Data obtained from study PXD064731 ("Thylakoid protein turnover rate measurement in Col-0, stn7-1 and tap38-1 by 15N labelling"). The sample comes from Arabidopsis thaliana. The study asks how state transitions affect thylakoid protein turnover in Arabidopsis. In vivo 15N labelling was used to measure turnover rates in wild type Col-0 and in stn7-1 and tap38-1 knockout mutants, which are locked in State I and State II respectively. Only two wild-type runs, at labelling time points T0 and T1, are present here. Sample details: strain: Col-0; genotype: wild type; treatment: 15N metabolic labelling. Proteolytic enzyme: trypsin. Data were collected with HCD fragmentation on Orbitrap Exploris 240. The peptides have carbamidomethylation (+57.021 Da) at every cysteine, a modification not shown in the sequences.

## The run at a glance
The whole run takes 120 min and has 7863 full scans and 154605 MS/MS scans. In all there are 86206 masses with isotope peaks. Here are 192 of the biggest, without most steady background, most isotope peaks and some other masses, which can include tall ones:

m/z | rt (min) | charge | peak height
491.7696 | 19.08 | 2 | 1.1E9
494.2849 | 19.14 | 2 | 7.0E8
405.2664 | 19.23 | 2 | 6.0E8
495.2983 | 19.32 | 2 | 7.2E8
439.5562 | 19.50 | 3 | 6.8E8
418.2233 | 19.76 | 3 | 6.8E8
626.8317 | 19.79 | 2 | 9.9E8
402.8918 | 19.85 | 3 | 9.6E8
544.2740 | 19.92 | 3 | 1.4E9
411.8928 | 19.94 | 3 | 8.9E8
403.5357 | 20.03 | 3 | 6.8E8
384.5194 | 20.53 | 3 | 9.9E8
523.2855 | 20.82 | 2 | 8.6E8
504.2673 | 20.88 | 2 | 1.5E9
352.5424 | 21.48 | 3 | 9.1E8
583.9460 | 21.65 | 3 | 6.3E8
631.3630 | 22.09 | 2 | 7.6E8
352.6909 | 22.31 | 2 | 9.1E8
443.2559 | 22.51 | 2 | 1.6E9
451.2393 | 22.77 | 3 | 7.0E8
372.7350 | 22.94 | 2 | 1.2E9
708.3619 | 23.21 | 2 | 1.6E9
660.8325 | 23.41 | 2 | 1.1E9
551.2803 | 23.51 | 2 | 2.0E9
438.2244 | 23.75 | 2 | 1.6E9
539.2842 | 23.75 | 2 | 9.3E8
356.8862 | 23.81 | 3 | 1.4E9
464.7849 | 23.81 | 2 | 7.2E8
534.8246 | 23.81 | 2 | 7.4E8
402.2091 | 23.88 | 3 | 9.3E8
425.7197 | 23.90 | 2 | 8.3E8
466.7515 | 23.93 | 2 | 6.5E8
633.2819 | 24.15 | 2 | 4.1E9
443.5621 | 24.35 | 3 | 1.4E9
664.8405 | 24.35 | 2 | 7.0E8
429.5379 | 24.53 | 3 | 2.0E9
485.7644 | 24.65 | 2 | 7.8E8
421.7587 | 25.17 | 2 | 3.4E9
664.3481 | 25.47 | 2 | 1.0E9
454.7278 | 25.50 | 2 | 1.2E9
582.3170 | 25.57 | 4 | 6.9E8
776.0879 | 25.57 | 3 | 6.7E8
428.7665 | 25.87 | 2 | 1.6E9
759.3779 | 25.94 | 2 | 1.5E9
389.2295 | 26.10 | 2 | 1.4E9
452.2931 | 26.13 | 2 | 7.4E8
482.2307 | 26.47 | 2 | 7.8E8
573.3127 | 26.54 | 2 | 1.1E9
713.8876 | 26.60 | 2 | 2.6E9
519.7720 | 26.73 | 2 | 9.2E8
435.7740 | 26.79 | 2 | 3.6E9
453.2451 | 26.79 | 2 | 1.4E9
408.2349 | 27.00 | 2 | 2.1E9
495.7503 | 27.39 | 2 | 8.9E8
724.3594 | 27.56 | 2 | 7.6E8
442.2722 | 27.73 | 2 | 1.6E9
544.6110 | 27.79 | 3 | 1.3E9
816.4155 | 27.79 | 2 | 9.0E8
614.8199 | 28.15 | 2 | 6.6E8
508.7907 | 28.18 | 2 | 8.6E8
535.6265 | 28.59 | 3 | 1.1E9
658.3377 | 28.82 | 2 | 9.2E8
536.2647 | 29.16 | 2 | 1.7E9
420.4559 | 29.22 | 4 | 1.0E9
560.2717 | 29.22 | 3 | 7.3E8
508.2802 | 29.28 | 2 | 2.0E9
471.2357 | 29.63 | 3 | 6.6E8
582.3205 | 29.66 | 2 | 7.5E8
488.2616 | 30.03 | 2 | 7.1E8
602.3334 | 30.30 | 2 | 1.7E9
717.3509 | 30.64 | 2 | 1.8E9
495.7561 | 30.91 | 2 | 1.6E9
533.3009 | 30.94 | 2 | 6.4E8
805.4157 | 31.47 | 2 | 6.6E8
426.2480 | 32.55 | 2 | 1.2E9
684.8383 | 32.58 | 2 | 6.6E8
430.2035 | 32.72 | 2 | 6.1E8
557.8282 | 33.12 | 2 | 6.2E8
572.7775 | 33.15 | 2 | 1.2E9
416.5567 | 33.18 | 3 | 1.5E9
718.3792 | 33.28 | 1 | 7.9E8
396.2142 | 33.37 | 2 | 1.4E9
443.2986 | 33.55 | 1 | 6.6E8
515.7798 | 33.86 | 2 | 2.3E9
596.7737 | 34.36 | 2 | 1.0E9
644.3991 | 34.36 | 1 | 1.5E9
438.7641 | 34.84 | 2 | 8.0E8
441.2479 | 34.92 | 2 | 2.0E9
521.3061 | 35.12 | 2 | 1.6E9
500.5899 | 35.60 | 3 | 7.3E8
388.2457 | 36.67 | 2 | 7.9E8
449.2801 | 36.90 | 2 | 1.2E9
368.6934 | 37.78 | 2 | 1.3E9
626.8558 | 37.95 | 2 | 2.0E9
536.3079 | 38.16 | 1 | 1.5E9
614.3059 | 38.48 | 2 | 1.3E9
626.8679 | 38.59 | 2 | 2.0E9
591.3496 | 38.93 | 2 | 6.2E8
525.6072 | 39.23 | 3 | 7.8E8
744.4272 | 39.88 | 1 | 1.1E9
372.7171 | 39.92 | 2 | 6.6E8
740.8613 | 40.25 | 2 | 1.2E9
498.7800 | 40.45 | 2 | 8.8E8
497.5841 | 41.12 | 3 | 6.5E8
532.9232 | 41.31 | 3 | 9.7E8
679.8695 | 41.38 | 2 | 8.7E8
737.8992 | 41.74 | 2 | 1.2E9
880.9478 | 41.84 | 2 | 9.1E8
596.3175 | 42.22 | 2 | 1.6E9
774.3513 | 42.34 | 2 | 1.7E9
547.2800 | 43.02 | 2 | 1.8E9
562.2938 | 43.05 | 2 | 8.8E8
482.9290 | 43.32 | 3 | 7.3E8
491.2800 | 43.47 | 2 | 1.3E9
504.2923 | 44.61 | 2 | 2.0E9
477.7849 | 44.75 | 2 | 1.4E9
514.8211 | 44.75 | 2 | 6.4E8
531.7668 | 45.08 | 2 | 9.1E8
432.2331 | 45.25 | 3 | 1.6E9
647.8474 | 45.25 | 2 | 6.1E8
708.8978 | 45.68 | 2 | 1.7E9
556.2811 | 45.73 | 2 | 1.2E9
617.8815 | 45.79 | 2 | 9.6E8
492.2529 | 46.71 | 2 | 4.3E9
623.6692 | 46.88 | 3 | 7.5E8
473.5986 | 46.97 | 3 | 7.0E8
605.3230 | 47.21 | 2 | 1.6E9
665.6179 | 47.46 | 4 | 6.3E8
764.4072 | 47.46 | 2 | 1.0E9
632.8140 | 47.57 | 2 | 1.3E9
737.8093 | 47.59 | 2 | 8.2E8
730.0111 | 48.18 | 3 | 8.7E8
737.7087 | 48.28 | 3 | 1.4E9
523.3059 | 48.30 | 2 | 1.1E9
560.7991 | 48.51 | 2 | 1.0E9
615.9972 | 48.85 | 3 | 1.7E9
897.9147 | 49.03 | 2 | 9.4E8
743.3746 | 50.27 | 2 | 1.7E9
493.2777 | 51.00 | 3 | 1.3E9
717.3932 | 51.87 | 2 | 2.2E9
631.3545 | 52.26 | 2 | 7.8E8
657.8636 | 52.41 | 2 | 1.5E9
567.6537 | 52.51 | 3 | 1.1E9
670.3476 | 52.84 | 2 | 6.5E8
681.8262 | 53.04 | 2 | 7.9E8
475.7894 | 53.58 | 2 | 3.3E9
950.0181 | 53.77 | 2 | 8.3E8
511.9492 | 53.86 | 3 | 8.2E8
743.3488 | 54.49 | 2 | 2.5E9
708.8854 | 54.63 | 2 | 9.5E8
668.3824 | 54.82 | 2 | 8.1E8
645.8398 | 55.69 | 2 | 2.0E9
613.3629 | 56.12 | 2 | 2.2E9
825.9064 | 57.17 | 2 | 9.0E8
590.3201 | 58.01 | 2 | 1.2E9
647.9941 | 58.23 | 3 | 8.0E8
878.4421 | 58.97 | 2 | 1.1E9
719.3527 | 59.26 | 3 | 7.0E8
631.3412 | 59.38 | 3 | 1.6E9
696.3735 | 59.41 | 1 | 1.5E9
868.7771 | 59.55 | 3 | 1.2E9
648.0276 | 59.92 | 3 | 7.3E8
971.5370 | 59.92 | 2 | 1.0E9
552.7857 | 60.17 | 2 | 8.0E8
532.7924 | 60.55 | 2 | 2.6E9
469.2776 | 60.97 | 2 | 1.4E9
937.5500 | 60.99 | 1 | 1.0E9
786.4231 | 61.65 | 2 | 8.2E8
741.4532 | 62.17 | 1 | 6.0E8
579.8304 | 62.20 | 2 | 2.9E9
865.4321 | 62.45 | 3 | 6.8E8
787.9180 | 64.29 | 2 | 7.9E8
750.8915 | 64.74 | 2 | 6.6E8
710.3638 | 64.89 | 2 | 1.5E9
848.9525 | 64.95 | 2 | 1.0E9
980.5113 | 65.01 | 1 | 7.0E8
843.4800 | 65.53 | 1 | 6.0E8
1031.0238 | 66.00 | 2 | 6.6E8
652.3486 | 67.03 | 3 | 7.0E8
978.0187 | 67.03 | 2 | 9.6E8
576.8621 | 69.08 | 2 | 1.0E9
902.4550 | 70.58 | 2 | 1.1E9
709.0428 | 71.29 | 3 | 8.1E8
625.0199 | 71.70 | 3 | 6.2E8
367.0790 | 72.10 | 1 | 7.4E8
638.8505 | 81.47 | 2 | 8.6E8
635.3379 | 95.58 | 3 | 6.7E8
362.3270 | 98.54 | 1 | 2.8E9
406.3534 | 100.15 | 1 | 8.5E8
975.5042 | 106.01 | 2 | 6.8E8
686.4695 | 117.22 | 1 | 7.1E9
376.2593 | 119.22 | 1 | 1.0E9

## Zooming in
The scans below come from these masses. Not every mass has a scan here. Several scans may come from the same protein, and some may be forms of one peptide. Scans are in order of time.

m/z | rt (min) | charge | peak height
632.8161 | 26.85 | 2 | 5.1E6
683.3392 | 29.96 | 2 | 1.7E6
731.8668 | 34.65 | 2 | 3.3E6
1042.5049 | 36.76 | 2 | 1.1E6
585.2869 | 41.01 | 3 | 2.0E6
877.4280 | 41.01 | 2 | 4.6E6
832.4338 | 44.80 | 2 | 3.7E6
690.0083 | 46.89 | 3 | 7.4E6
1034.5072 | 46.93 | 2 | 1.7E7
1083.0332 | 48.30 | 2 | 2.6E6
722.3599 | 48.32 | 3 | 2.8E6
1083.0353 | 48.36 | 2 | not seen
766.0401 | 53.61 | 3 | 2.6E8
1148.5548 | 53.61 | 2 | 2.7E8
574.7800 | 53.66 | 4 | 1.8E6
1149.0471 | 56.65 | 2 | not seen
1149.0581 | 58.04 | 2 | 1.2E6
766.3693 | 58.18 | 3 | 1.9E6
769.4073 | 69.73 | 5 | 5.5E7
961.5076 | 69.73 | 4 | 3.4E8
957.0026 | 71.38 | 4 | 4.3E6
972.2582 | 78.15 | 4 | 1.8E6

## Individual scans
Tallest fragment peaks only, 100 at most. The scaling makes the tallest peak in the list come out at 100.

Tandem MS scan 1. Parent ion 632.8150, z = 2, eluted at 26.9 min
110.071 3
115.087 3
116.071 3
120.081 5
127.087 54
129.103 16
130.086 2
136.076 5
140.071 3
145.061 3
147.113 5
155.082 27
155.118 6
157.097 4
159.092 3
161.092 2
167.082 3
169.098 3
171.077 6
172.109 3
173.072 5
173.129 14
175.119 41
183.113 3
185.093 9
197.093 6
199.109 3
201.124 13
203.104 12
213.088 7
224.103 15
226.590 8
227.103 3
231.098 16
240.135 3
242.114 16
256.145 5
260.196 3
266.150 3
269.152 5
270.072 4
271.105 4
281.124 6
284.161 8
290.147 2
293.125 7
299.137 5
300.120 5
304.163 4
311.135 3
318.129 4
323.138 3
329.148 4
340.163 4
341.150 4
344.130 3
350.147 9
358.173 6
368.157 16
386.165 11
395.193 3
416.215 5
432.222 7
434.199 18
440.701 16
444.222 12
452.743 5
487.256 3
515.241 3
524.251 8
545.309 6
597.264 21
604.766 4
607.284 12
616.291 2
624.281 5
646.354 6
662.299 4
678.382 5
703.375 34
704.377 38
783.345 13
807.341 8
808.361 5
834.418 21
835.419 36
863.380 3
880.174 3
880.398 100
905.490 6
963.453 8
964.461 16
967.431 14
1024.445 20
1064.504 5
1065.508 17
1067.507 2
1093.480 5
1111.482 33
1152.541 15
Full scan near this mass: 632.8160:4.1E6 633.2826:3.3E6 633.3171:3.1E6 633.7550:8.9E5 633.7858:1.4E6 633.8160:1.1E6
Proposed sequence: LSTEMGTLQER (secure)
From: ATP synthase subunit beta, chloroplastic (atpB, P19366)
Annotated peaks:
a2 173.129
y1 175.119
b2-18 183.113
b2 201.124
b3-18 284.161
y2 304.163
y3 432.222
y4 545.309
y5 646.354
y6 703.375
y7 834.418
y8 963.453
y9 1064.504

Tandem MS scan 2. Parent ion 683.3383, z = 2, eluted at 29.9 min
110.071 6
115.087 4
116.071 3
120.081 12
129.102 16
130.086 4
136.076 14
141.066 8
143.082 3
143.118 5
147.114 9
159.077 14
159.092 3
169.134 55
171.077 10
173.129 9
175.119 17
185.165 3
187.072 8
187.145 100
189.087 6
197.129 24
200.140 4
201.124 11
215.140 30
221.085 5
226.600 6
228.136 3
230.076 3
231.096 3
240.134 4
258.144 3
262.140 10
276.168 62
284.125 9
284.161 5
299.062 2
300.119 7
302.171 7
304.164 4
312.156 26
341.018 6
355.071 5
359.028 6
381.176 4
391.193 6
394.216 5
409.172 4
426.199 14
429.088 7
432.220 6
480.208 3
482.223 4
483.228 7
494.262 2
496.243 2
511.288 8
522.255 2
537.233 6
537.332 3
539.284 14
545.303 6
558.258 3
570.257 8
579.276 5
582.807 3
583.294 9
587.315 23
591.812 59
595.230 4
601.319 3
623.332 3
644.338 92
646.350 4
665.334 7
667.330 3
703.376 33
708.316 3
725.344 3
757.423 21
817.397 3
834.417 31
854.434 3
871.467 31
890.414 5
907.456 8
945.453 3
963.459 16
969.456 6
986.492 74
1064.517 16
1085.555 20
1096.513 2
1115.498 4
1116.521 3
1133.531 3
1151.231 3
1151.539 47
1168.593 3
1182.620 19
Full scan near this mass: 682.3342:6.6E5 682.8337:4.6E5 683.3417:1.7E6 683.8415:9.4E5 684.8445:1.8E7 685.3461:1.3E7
Relative to scan 1, this peptide measures about 101.05 Da heavier. Recurring here: scan 1's y2, y3, y4, y5, y6, y7, y8 and y9. Moved by the same mass: that scan's b2 to 302.171 (b3 here).
Proposed sequence: TLSTEMGTLQER (secure)
From: ATP synthase subunit beta, chloroplastic (atpB, P19366)
Annotated peaks:
y1 175.119
a2 187.145
b2-18 197.129
b2 215.140
b3-18 284.161
b3 302.171
y2 304.164
y3 432.220
y4 545.303
y5 646.350
y6 703.376
y7-17 817.397
y7 834.417
y8-18 945.453
y8 963.459
y9 1064.517
y10-18 1133.531
y10 1151.539

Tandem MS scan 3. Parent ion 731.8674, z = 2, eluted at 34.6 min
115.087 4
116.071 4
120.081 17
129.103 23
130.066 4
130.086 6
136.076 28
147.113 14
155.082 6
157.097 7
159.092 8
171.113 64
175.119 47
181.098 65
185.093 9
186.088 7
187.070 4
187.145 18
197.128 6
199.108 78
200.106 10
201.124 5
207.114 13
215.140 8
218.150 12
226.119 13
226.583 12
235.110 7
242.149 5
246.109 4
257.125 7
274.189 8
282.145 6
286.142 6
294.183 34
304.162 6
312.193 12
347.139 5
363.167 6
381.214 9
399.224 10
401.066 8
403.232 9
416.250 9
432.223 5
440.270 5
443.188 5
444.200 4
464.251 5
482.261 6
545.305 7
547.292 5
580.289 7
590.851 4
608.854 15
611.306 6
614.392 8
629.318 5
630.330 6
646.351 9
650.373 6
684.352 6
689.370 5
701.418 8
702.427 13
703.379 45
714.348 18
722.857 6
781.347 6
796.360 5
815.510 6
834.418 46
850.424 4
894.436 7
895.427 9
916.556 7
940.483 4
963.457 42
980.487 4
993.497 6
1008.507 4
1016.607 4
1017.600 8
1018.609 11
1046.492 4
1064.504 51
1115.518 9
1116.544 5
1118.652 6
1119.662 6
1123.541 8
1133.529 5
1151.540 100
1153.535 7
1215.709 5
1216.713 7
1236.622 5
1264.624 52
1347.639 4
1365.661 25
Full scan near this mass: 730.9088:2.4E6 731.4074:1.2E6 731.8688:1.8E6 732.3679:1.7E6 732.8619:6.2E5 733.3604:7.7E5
Against scan 2, the neutral mass is about 97.06 Da heavier. The peaks in common include that scan's y3, y4, y5, y6, y7, y8, y9 and y10. Shifted by that mass: that scan's b2 to 312.193 (b3 here), b3 to 399.224 (b4 here).
Proposed sequence: PTLSTEMGTLQER (secure)
From: ATP synthase subunit beta, chloroplastic (atpB, P19366)
Annotated peaks:
a2 171.113
y1 175.119
b2-18 181.098
TL-28 internal 187.145
TL-18 internal 197.128
b2 199.108
LS internal 201.124
TL internal 215.140
LQ internal 242.149
b3-18 294.183
y2 304.162
b3 312.193
b4-18 381.214
b4 399.224
y3 432.223
b5-18 482.261
y4 545.305
b6-18 611.306
b6 629.318
y5 646.351
y6 703.379
p-18^2+ 722.857
y7 834.418
y8 963.457
y9-18 1046.492
y9 1064.504
y10-18 1133.529
y10 1151.540
y11 1264.624
y12 1365.661

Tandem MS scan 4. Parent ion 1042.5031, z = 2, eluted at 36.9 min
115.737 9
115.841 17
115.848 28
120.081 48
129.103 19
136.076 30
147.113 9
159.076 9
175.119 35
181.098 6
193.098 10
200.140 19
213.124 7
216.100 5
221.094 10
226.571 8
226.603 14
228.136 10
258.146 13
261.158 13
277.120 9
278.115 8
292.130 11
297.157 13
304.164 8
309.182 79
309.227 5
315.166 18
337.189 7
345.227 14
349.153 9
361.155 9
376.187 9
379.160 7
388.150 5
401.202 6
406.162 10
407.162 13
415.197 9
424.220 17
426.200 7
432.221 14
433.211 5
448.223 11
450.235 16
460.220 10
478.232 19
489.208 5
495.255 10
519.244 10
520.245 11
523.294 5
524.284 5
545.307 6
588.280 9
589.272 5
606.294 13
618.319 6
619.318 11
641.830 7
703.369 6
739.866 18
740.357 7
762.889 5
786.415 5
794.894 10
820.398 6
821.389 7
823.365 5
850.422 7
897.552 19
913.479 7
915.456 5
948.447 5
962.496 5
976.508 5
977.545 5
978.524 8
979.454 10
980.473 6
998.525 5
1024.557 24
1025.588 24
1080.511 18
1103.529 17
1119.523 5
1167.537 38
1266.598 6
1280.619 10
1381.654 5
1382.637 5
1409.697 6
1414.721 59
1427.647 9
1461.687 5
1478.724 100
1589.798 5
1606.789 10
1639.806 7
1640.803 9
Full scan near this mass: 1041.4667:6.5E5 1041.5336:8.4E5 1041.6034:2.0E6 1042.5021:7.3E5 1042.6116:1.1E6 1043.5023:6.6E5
Against scan 3, the neutral mass is about 621.27 Da heavier. Recurring here: that scan's y1, y2, y3, y4 and y6.
Proposed sequence: SAVGYQPTLSTEM[Oxidation]GTLQER (secure)
From: ATP synthase subunit beta, chloroplastic (atpB, P19366)
Annotated peaks:
imm(Y) 136.076
b2 159.076
y1 175.119
AVG internal 228.136
b3 258.146
b4-18 297.157
y2 304.164
b4 315.166
GYQ internal 349.153
y3-17 415.197
y3 432.221
VGYQ internal 448.223
a5 450.235
b5-18 460.220
b5 478.232
y4 545.307
b6-18 588.280
b6-17 589.272
b6 606.294
y6 703.369
y13^2+ 739.866
y7-64 786.415
y14-18^2+ 794.894
y7 850.422
y8-64 915.456
y8 979.454
y9 1080.511
y10 1167.537
y11 1280.619
b13 1381.654
y13-64 1414.721
y13-17 1461.687
y13 1478.724
y14 1606.789

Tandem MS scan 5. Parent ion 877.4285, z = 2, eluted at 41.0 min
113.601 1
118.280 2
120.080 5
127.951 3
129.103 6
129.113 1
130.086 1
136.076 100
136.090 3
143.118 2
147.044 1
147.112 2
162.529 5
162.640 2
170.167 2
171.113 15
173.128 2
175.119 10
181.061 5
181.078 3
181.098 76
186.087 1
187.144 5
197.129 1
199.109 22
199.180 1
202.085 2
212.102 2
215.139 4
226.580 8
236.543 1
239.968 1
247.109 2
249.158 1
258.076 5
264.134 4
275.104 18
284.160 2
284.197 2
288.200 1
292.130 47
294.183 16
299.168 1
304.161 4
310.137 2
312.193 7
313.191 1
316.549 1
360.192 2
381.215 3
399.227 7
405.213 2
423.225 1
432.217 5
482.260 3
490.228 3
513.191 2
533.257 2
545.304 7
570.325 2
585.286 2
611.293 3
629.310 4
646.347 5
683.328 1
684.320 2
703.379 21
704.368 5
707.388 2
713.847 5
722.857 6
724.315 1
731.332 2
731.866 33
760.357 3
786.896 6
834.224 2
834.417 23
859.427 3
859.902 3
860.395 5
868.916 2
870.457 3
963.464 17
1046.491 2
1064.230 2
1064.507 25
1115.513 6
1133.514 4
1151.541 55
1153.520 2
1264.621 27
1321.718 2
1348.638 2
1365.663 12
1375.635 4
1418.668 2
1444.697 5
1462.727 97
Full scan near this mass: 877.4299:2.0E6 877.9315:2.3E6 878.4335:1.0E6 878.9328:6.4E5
Against scan 3, the neutral mass is about 291.12 Da heavier. Shared peaks include scan 3's y5, y6, y7, y8, y9, y10, y11 and y12. Moved by the same mass: scan 3's b2 to 490.228 (b4 here).
Proposed sequence: YQPTLSTEMGTLQER (secure)
From: ATP synthase subunit beta, chloroplastic (atpB, P19366)
Annotated peaks:
imm(R) 129.113
imm(Y) 136.076
PT-28 internal 171.113
y1 175.119
PT-18 internal 181.098
TL-28 internal 187.144
TL-18 internal 197.129
PT internal 199.109
TL internal 215.139
a2 264.134
b2-17 275.104
b2 292.130
PTL-18 internal 294.183
y2 304.161
PTL internal 312.193
PTLS internal 399.227
y3 432.217
b4 490.228
y4 545.304
y5 646.347
y12^2+ 683.328
y6 703.379
y13-18^2+ 722.857
y13^2+ 731.866
y14-18^2+ 786.896
y7 834.417
p-17^2+ 868.916
y8 963.464
y9-18 1046.491
y9 1064.507
y10-18 1133.514
y10 1151.541
y11 1264.621
y12-17 1348.638
y12 1365.663
y13-18 1444.697
y13 1462.727

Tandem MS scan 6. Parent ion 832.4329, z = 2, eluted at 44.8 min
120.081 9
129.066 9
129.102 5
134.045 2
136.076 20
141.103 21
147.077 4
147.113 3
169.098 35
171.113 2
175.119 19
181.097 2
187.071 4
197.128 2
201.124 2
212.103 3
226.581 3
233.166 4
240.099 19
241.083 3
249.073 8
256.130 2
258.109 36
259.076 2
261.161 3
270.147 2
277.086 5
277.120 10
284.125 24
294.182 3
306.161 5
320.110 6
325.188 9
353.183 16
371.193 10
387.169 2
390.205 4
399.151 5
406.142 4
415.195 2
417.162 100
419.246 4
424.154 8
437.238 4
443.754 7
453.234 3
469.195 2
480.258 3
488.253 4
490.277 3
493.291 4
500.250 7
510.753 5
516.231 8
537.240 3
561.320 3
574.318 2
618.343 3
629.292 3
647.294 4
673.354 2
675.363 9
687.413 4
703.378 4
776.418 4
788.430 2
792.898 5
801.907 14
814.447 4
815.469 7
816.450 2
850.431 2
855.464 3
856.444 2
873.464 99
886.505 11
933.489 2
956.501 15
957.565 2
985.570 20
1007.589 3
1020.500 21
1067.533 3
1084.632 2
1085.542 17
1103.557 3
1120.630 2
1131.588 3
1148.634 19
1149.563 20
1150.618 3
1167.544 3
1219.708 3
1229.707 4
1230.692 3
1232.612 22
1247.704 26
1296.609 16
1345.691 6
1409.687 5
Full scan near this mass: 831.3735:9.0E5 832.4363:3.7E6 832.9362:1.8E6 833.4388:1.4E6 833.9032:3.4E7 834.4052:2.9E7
Proposed sequence: KGSITSIQAVYVPADD (secure)
From: ATP synthase subunit beta, chloroplastic (atpB, P19366)
Annotated peaks:
y1 134.045
imm(Y) 136.076
b2-17 169.098
y2 249.073
b3-17 256.130
PAD internal 284.125
y3 320.110
y4-18 399.151
y4 417.162
b9^2+ 443.754
b10^2+ 493.291
y5 516.231
b6 574.318
b7 687.413
b8 815.469
b9 886.505
b10 985.570
b11 1148.634
a12 1219.708
b12 1247.704

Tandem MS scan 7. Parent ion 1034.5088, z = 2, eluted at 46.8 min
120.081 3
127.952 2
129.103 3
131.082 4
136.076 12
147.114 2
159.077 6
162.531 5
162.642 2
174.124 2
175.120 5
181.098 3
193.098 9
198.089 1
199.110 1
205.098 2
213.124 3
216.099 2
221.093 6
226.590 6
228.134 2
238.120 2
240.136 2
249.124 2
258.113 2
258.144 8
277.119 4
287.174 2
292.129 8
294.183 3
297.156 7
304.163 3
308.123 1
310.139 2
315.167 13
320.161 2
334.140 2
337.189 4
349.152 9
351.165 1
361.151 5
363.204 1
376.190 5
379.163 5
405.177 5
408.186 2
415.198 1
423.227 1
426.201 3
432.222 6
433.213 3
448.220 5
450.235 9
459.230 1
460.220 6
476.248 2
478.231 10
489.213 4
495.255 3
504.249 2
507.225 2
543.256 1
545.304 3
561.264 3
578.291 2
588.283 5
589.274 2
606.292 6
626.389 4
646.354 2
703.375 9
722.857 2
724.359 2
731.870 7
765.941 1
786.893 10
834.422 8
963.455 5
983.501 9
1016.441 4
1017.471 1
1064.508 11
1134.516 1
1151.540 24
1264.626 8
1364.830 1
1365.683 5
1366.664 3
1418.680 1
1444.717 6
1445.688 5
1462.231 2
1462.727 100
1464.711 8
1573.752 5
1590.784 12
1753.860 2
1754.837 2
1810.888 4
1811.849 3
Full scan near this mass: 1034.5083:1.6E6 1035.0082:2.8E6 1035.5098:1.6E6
Compared with scan 4, the neutral mass is about 15.99 Da lighter. Recurring here: that scan's b4, b5, b6, y1, y2, y3, y4 and y6. Shifted by that mass: scan 4's y7 to 834.422, y8 to 963.455, y9 to 1064.508, y10 to 1151.540, y11 to 1264.626.
Proposed sequence: SAVGYQPTLSTEMGTLQER (secure)
From: ATP synthase subunit beta, chloroplastic (atpB, P19366)
Annotated peaks:
a2 131.082
imm(Y) 136.076
b2 159.077
y1 175.120
PT-18 internal 181.098
GY-28 internal 193.098
PT internal 199.110
GY internal 221.093
AVG internal 228.134
b3-18 240.136
b3 258.144
a4 287.174
YQ internal 292.129
b4-18 297.156
y2 304.163
b4 315.167
VGY internal 320.161
GYQ internal 349.152
y3-17 415.198
y3 432.222
VGYQ internal 448.220
a5 450.235
b5-18 460.220
b5 478.231
y4 545.304
b6-18 588.283
b6 606.292
y5 646.354
y6 703.375
y13-18^2+ 722.857
y13^2+ 731.870
y14-18^2+ 786.893
y7 834.422
y8 963.455
y9 1064.508
y10-17 1134.516
y10 1151.540
y11 1264.626
y12 1365.683
y13-18 1444.717
y13-17 1445.688
y13 1462.727
y14-17 1573.752
y14 1590.784
y15 1753.860
y16 1810.888

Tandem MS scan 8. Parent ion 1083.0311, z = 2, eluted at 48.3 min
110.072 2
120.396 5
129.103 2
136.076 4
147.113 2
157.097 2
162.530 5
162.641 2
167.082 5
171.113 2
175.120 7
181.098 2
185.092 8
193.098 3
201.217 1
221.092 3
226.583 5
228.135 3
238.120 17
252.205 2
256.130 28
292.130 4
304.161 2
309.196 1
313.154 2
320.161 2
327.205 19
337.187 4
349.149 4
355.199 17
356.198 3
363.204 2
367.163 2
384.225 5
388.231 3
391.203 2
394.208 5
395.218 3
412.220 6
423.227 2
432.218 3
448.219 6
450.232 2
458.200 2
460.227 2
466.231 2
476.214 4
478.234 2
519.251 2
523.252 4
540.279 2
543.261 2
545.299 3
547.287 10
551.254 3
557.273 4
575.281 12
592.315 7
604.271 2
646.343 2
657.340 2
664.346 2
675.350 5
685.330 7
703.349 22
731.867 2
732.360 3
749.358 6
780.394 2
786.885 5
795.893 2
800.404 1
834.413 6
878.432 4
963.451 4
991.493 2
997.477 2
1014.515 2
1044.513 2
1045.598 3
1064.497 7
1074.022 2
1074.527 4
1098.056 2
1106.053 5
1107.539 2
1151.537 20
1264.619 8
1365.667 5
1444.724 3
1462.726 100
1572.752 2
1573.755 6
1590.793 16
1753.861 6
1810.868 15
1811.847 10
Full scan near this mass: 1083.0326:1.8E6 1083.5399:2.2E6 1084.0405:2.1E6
Compared with scan 7, this peptide measures about 97.04 Da heavier. Recurring here: that scan's y10, y11, y12, y13, y13^2+, y14, y15 and y16. Moved by the same mass: that scan's b4 to 412.220 (b5 here), b5 to 575.281 (b6 here), b6 to 703.349 (b7 here).
Proposed sequence: PSAVGYQPTLSTEMGTLQER (secure)
From: ATP synthase subunit beta, chloroplastic (atpB, P19366)
Annotated peaks:
imm(Y) 136.076
a2 157.097
b2-18 167.082
AV internal 171.113
y1 175.120
b2 185.092
GY-28 internal 193.098
GY internal 221.092
a3 228.135
b3-18 238.120
b3 256.130
YQ internal 292.130
y2 304.161
VGY internal 320.161
a4 327.205
b4-18 337.187
GYQ internal 349.149
b4 355.199
a5 384.225
b5-18 394.208
b5 412.220
y3 432.218
VGYQ internal 448.219
y4 545.299
a6 547.287
b6-18 557.273
b6 575.281
y5 646.343
a7 675.350
b7-18 685.330
b7 703.349
y13^2+ 731.867
y14-18^2+ 786.885
y14^2+ 795.893
b8 800.404
y7 834.413
y8 963.451
b10 1014.515
y9 1064.497
p-18^2+ 1074.022
p-17^2+ 1074.527
y10 1151.537
y11 1264.619
y12 1365.667
y13-18 1444.724
y13 1462.726
y14-18 1572.752
y14-17 1573.755
y14 1590.793
y15 1753.861
y16 1810.868

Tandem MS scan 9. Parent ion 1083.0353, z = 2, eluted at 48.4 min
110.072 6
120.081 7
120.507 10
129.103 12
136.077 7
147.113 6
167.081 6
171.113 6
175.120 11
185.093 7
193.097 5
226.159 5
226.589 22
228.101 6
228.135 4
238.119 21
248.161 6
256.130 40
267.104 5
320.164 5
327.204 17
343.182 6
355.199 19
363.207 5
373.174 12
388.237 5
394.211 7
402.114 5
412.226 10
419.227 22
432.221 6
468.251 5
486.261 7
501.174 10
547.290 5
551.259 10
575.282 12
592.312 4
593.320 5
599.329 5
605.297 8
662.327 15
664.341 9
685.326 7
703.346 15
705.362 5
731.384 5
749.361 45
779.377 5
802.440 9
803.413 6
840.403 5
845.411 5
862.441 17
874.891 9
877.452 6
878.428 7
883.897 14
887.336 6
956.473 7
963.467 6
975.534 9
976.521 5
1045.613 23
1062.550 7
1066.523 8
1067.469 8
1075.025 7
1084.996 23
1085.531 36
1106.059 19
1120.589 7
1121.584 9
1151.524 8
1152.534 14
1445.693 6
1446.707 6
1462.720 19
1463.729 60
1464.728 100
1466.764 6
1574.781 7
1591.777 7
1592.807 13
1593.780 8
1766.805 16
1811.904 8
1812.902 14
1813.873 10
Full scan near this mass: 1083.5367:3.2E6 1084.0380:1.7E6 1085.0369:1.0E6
Same precursor as scan 8 and at about the same time. The peaks in common include scan 8's b5, b6, b7, y1, y3, y8, y10 and y13.
Proposed sequence: PSAVGYQPTLSTEMGTLQER (secure)
From: ATP synthase subunit beta, chloroplastic (atpB, P19366)
Annotated peaks:
imm(Y) 136.077
b2-18 167.081
y1 175.120
b2 185.093
a3 228.135
b3-18 238.119
b3 256.130
VGY internal 320.164
a4 327.204
b4 355.199
b5-18 394.211
b5 412.226
y3 432.221
a6 547.290
b6 575.282
b7-18 685.326
b7 703.346
y8 963.467
y10 1151.524
y13-17 1445.693
y13-17 M+1 1446.707
y13 1462.720

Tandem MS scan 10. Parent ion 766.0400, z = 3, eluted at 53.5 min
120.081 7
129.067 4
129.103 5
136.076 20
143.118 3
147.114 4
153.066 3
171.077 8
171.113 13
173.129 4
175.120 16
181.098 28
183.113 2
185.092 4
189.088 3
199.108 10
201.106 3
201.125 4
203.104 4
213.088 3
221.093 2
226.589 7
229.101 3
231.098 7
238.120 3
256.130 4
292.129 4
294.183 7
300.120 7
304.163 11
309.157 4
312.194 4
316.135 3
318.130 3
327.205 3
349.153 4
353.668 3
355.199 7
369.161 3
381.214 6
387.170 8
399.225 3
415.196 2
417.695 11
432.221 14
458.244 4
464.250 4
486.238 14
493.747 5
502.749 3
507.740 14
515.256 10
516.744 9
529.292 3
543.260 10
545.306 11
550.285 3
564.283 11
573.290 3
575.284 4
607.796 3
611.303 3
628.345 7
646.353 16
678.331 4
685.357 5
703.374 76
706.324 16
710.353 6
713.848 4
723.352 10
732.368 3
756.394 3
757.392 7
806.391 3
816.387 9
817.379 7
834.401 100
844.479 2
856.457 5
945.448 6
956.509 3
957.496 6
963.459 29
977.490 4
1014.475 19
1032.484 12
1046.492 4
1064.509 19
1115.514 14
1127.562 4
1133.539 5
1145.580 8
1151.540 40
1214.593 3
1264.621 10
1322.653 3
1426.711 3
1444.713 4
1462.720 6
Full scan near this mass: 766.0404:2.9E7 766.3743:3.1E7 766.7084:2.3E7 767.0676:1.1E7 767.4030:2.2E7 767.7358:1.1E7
Relative to scan 9, the neutral mass is about 131.04 Da heavier. The peaks in common include that scan's y1, y3, y8, y10 and y13. Shifted by that mass: that scan's b2 to 316.135 (b3 here), b3 to 387.170 (b4 here), b4 to 486.238 (b5 here), b5 to 543.260 (b6 here), b6 to 706.324 (b7 here).
Proposed sequence: MPSAVGYQPTLSTEMGTLQER (secure)
From: ATP synthase subunit beta, chloroplastic (atpB, P19366)
Annotated peaks:
imm(Y) 136.076
AV-28 internal 143.118
ST-18 internal 171.077
AV internal 171.113
LS-28 internal 173.129
y1 175.120
PT-18 internal 181.098
LS-18 internal 183.113
PS internal 185.092
ST internal 189.088
PT internal 199.108
a2 201.106
LS internal 201.125
TE-28 internal 203.104
TE-18 internal 213.088
GY internal 221.093
b2 229.101
TE internal 231.098
PSA-18 internal 238.120
PSA internal 256.130
YQ internal 292.129
PTL-18 internal 294.183
STE-18 internal 300.120
y2 304.163
PTL internal 312.194
b3 316.135
STE internal 318.130
GYQ internal 349.153
PSAV internal 355.199
b4-18 369.161
b4 387.170
PTLS internal 399.225
y3-17 415.196
y3 432.221
a5 458.244
b5 486.238
b6 543.260
y4 545.306
PSAVGY internal 575.284
y5-18 628.345
y5 646.353
a7 678.331
y6-18 685.357
y6 703.374
b7 706.324
y13-17^2+ 723.352
y8-18 945.448
y8 963.459
b10-18 1014.475
b10 1032.484
y9-18 1046.492
y9 1064.509
b11-18 1127.562
y10 1151.540
b12-18 1214.593
y11 1264.621
y13-18 1444.713
y13 1462.720

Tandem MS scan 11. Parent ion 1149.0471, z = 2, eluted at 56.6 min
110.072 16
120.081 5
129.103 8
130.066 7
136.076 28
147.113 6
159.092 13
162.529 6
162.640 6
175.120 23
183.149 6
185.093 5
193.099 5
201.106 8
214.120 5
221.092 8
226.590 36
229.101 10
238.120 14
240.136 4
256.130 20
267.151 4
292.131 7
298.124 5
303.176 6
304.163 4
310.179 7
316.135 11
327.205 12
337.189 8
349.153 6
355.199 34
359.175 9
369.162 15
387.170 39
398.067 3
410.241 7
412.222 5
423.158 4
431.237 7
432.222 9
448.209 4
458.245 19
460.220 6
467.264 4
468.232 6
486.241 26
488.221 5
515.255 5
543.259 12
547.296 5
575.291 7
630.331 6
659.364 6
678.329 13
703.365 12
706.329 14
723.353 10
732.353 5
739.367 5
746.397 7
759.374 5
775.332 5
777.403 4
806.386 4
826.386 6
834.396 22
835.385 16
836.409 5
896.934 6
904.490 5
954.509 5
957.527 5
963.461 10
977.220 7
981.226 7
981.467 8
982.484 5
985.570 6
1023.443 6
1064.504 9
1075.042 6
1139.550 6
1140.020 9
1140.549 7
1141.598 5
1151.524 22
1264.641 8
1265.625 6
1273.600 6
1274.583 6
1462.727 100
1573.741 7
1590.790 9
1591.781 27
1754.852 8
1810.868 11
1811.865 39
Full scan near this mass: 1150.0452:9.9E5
Compared with scan 10, this peptide measures about 0.98 Da heavier. Recurring here: scan 10's y2, y3, y6, y8, y9, y10, y11 and y13.
Proposed sequence: MPSAVGYQ[Deamidated]PTLSTEMGTLQER (favoured) / MPSAVGYQPTLSTEMGTLQER via the M+1 peak (outside chance)
From: ATP synthase subunit beta, chloroplastic (atpB, P19366)
Annotated peaks (best match):
imm(Y) 136.076
y1 175.120
PS internal 185.093
GY-28 internal 193.099
a2 201.106
GY internal 221.092
b2 229.101
PSA-18 internal 238.120
PSA internal 256.130
b3-18 298.124
y2 304.163
b3 316.135
PSAV internal 355.199
a4 359.175
b4-18 369.162
b4 387.170
PSAVG internal 412.222
y3 432.222
a5 458.245
b5-18 468.232
b5 486.241
b6 543.259
a7 678.329
y6 703.365
b7 706.329
y13-17^2+ 723.353
y8 963.461
y18-18^2+ 982.484
y9 1064.504
p-18^2+ 1140.020
p-17^2+ 1140.549
y10 1151.524
y11 1264.641
y13 1462.727
y14-18 1573.741
y14 1591.781
y15 1754.852
y16 1811.865

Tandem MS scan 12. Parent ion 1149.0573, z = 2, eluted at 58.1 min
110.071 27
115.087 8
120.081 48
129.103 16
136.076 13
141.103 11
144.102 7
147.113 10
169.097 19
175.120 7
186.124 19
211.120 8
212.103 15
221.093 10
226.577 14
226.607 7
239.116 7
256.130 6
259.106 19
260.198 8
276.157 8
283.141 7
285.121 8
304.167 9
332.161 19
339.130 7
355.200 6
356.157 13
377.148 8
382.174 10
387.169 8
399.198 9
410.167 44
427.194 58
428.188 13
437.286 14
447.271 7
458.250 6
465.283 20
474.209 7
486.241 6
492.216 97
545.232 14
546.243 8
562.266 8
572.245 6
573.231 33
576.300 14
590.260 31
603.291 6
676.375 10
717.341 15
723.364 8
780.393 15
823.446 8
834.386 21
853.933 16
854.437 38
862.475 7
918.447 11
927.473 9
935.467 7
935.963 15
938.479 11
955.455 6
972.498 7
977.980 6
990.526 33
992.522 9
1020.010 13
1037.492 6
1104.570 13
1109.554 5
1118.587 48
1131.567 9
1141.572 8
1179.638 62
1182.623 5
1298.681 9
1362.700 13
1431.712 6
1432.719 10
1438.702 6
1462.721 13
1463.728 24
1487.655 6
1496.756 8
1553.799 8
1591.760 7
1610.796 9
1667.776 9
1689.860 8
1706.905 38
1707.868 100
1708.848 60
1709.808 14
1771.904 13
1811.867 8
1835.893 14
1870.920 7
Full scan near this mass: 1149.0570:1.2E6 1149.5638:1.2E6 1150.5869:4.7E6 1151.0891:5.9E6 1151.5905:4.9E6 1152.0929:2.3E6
Proposed sequence: unassigned

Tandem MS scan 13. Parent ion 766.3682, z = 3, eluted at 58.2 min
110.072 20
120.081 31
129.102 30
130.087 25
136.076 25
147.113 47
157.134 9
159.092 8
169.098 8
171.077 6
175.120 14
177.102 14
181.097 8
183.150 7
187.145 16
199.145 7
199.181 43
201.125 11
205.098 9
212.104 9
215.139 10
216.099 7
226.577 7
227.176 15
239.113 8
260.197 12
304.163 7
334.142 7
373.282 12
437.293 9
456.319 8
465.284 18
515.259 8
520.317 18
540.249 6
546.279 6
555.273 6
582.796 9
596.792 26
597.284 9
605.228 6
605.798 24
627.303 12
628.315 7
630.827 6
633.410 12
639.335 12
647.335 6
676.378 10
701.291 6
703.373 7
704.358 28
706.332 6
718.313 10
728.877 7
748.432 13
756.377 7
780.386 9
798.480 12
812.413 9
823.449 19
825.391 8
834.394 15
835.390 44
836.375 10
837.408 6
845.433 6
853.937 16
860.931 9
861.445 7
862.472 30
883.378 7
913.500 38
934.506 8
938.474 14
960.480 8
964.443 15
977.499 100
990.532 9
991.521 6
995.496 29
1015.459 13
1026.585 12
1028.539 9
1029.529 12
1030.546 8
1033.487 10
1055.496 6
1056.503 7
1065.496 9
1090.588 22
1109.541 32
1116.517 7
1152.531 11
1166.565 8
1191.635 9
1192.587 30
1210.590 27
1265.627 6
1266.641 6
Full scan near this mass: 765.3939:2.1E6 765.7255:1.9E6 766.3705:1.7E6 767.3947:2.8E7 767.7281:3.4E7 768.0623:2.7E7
Against scan 10, the neutral mass is about 0.98 Da heavier. Recurring here: that scan's b7, y1 and y2. Shifted by that mass: scan 10's y4 to 546.279, y5 to 647.335, y6 to 704.358, y8 to 964.443, y9 to 1065.496.
Proposed sequence: MPSAVGYQPTLSTEMGTLQ[Deamidated]ER (probable)
From: ATP synthase subunit beta, chloroplastic (atpB, P19366)
Annotated peaks:
imm(Y) 136.076
y1 175.120
y2 304.163
y4 546.279
y5 647.335
y6 704.358
b7 706.332
b8 834.394
y7 835.390
y8 964.443
b10-17 1015.459
y9 1065.496
y10 1152.531
y11 1265.627
y11 M+1 1266.641

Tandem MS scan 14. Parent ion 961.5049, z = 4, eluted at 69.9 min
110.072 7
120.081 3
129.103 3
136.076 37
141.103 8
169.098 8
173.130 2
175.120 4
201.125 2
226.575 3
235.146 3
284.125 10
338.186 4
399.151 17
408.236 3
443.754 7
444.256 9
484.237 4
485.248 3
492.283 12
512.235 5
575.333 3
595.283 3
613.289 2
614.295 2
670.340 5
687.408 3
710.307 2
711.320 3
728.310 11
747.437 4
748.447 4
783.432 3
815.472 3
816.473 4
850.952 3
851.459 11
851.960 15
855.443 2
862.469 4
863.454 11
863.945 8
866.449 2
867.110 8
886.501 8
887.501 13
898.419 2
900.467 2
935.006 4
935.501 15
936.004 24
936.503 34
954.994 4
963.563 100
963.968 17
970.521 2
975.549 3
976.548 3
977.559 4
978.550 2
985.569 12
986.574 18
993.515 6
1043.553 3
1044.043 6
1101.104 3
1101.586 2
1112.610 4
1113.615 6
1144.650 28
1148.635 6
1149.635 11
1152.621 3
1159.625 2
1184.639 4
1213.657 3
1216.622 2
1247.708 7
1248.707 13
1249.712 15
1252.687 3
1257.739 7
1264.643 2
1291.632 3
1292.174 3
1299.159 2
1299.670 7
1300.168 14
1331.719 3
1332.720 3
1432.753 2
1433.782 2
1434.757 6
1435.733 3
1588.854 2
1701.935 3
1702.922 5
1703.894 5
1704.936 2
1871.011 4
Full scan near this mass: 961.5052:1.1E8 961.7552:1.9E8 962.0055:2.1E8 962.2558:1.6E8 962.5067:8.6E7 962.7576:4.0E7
Against scan 6, this peptide measures about 2179.14 Da heavier. Recurring here: that scan's b7, b8, b9, b9^2+, b10, b11 and b12.
Proposed sequence: KGSITSIQAVYVPADDLTDPAPATTFAHLDATTVLSR (probable)
From: ATP synthase subunit beta, chloroplastic (atpB, P19366)
Annotated peaks:
imm(H) 110.072
imm(F) 120.081
imm(Y) 136.076
b2-17 169.098
y1 175.120
b5-18^2+ 235.146
b8^2+ 408.236
b9^2+ 443.754
b7 687.408
y7 747.437
b8 815.472
y16^2+ 850.952
y8 862.469
b9 886.501
y18^2+ 935.006
y9 975.549
y9 M+1 976.548
b10 985.569
y10 1112.610
b11 1148.635
b12 1247.708

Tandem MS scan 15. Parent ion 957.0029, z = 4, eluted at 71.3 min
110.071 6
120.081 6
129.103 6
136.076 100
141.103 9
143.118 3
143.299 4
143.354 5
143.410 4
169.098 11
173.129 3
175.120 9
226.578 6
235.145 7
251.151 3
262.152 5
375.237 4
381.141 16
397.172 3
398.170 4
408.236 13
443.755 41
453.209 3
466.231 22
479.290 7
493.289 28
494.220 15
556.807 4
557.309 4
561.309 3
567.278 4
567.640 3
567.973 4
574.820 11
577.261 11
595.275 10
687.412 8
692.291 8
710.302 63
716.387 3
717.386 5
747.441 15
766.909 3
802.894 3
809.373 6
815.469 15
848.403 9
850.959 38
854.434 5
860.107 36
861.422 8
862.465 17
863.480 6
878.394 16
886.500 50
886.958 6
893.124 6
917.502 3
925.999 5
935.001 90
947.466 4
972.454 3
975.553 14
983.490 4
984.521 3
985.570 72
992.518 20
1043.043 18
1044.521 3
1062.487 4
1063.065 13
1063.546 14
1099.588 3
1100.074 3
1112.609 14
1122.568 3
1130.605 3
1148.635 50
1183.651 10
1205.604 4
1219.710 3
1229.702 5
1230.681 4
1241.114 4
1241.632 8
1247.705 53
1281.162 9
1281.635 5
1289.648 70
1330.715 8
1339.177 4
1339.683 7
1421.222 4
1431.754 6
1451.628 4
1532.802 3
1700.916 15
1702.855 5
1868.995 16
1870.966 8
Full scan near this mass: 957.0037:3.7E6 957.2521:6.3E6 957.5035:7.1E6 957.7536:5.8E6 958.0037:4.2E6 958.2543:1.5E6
Proposed sequence: KGSITSIQAVYVPAD[Dehydrated]DLTDPAPATTFAHLDATTVLSR (uncertain) / KGSITSIQAVYVPADD[Dehydrated]LTDPAPATTFAHLDATTVLSR (uncertain)
From: ATP synthase subunit beta, chloroplastic (atpB, P19366)
Annotated peaks (best match):
imm(H) 110.071
imm(F) 120.081
imm(Y) 136.076
b2-17 169.098
y1 175.120
b5-18^2+ 235.145
HL internal 251.151
y2 262.152
y3 375.237
PAD[Dehydrated]D internal 381.141
AD[Dehydrated]DL internal 397.172
b8^2+ 408.236
b9^2+ 443.755
b10^2+ 493.289
y10^2+ 556.807
y10^2+ M+1 557.309
y16^3+ 567.640
y16^3+ M+1 567.973
b11^2+ 574.820
PAD[Dehydrated]DLT internal 595.275
b7 687.412
y13^2+ 716.387
y7 747.441
y14^2+ 766.909
b8 815.469
y16^2+ 850.959
y25^3+ 860.107
y8 862.465
b9 886.500
y26^3+ 893.124
y18-18^2+ 925.999
y18^2+ 935.001
y9 975.553
b10 985.570
y19^2+ 992.518
y20^2+ 1043.043
y21^2+ 1099.588
y10 1112.609
b11 1148.635
y11 1183.651
y23^2+ 1205.604
a12 1219.710
b12-18 1229.702
b12-17 1230.681
y24^2+ 1241.114
b12 1247.705
y25^2+ 1289.648
y12 1330.715
y26^2+ 1339.177
y26^2+ M+1 1339.683
y13 1431.754
y14 1532.802
y16 1700.916
y18 1868.995

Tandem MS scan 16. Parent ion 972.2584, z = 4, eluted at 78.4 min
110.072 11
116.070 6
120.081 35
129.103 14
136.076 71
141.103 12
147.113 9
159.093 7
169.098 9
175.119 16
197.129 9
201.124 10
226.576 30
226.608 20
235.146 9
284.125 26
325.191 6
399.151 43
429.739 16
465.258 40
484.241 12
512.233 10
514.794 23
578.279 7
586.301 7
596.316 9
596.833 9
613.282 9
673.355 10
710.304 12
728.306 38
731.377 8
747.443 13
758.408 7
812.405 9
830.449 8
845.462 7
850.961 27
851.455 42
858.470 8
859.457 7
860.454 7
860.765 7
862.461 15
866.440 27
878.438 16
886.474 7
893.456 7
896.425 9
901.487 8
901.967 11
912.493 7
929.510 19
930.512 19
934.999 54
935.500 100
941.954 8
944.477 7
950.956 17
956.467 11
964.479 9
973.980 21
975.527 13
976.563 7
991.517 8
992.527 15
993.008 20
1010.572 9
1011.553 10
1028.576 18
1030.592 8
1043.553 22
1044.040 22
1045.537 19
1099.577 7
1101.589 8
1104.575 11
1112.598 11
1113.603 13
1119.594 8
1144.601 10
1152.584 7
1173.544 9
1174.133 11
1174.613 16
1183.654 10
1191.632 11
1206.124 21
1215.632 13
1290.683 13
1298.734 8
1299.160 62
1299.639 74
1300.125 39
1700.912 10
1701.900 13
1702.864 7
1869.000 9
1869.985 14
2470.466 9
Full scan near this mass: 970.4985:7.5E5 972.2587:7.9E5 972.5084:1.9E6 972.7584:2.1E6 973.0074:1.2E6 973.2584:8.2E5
Proposed sequence: not identified

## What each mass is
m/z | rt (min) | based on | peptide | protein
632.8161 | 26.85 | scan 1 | LSTEMGTLQER | atpB
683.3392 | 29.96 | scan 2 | TLSTEMGTLQER | atpB
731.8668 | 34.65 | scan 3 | PTLSTEMGTLQER | atpB
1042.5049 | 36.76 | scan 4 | SAVGYQPTLSTEM[Oxidation]GTLQER | atpB
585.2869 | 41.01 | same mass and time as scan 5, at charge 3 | YQPTLSTEMGTLQER | atpB
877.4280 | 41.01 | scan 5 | YQPTLSTEMGTLQER | atpB
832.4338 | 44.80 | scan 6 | KGSITSIQAVYVPADD | atpB
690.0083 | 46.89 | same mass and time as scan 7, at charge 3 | SAVGYQPTLSTEMGTLQER | atpB
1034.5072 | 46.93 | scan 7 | SAVGYQPTLSTEMGTLQER | atpB
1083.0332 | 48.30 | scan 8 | PSAVGYQPTLSTEMGTLQER | atpB
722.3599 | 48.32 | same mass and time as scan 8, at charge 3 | PSAVGYQPTLSTEMGTLQER | atpB
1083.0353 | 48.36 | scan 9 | PSAVGYQPTLSTEMGTLQER | atpB
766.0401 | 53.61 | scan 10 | MPSAVGYQPTLSTEMGTLQER | atpB
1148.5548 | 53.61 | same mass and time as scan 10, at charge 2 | MPSAVGYQPTLSTEMGTLQER | atpB
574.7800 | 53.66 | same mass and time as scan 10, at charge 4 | MPSAVGYQPTLSTEMGTLQER | atpB
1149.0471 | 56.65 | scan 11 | MPSAVGYQ[Deamidated]PTLSTEMGTLQER (uncertain) | atpB
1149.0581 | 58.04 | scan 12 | unknown | -
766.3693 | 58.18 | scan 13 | MPSAVGYQPTLSTEMGTLQ[Deamidated]ER | atpB
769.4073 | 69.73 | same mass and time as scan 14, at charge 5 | KGSITSIQAVYVPADDLTDPAPATTFAHLDATTVLSR | atpB
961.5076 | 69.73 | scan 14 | KGSITSIQAVYVPADDLTDPAPATTFAHLDATTVLSR | atpB
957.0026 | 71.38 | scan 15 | KGSITSIQAVYVPAD[Dehydrated]DLTDPAPATTFAHLDATTVLSR (site uncertain) | atpB
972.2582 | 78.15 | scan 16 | unknown | -

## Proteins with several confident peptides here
- Scans 1, 2, 3, 4, 5, 6, 7, 8, 9, 10, 11, 13, 14 and 15: 9 peptides of ATP synthase subunit beta, chloroplastic (atpB, P19366). These scans cover residues 292-312 and 318-354 of its 498 residues.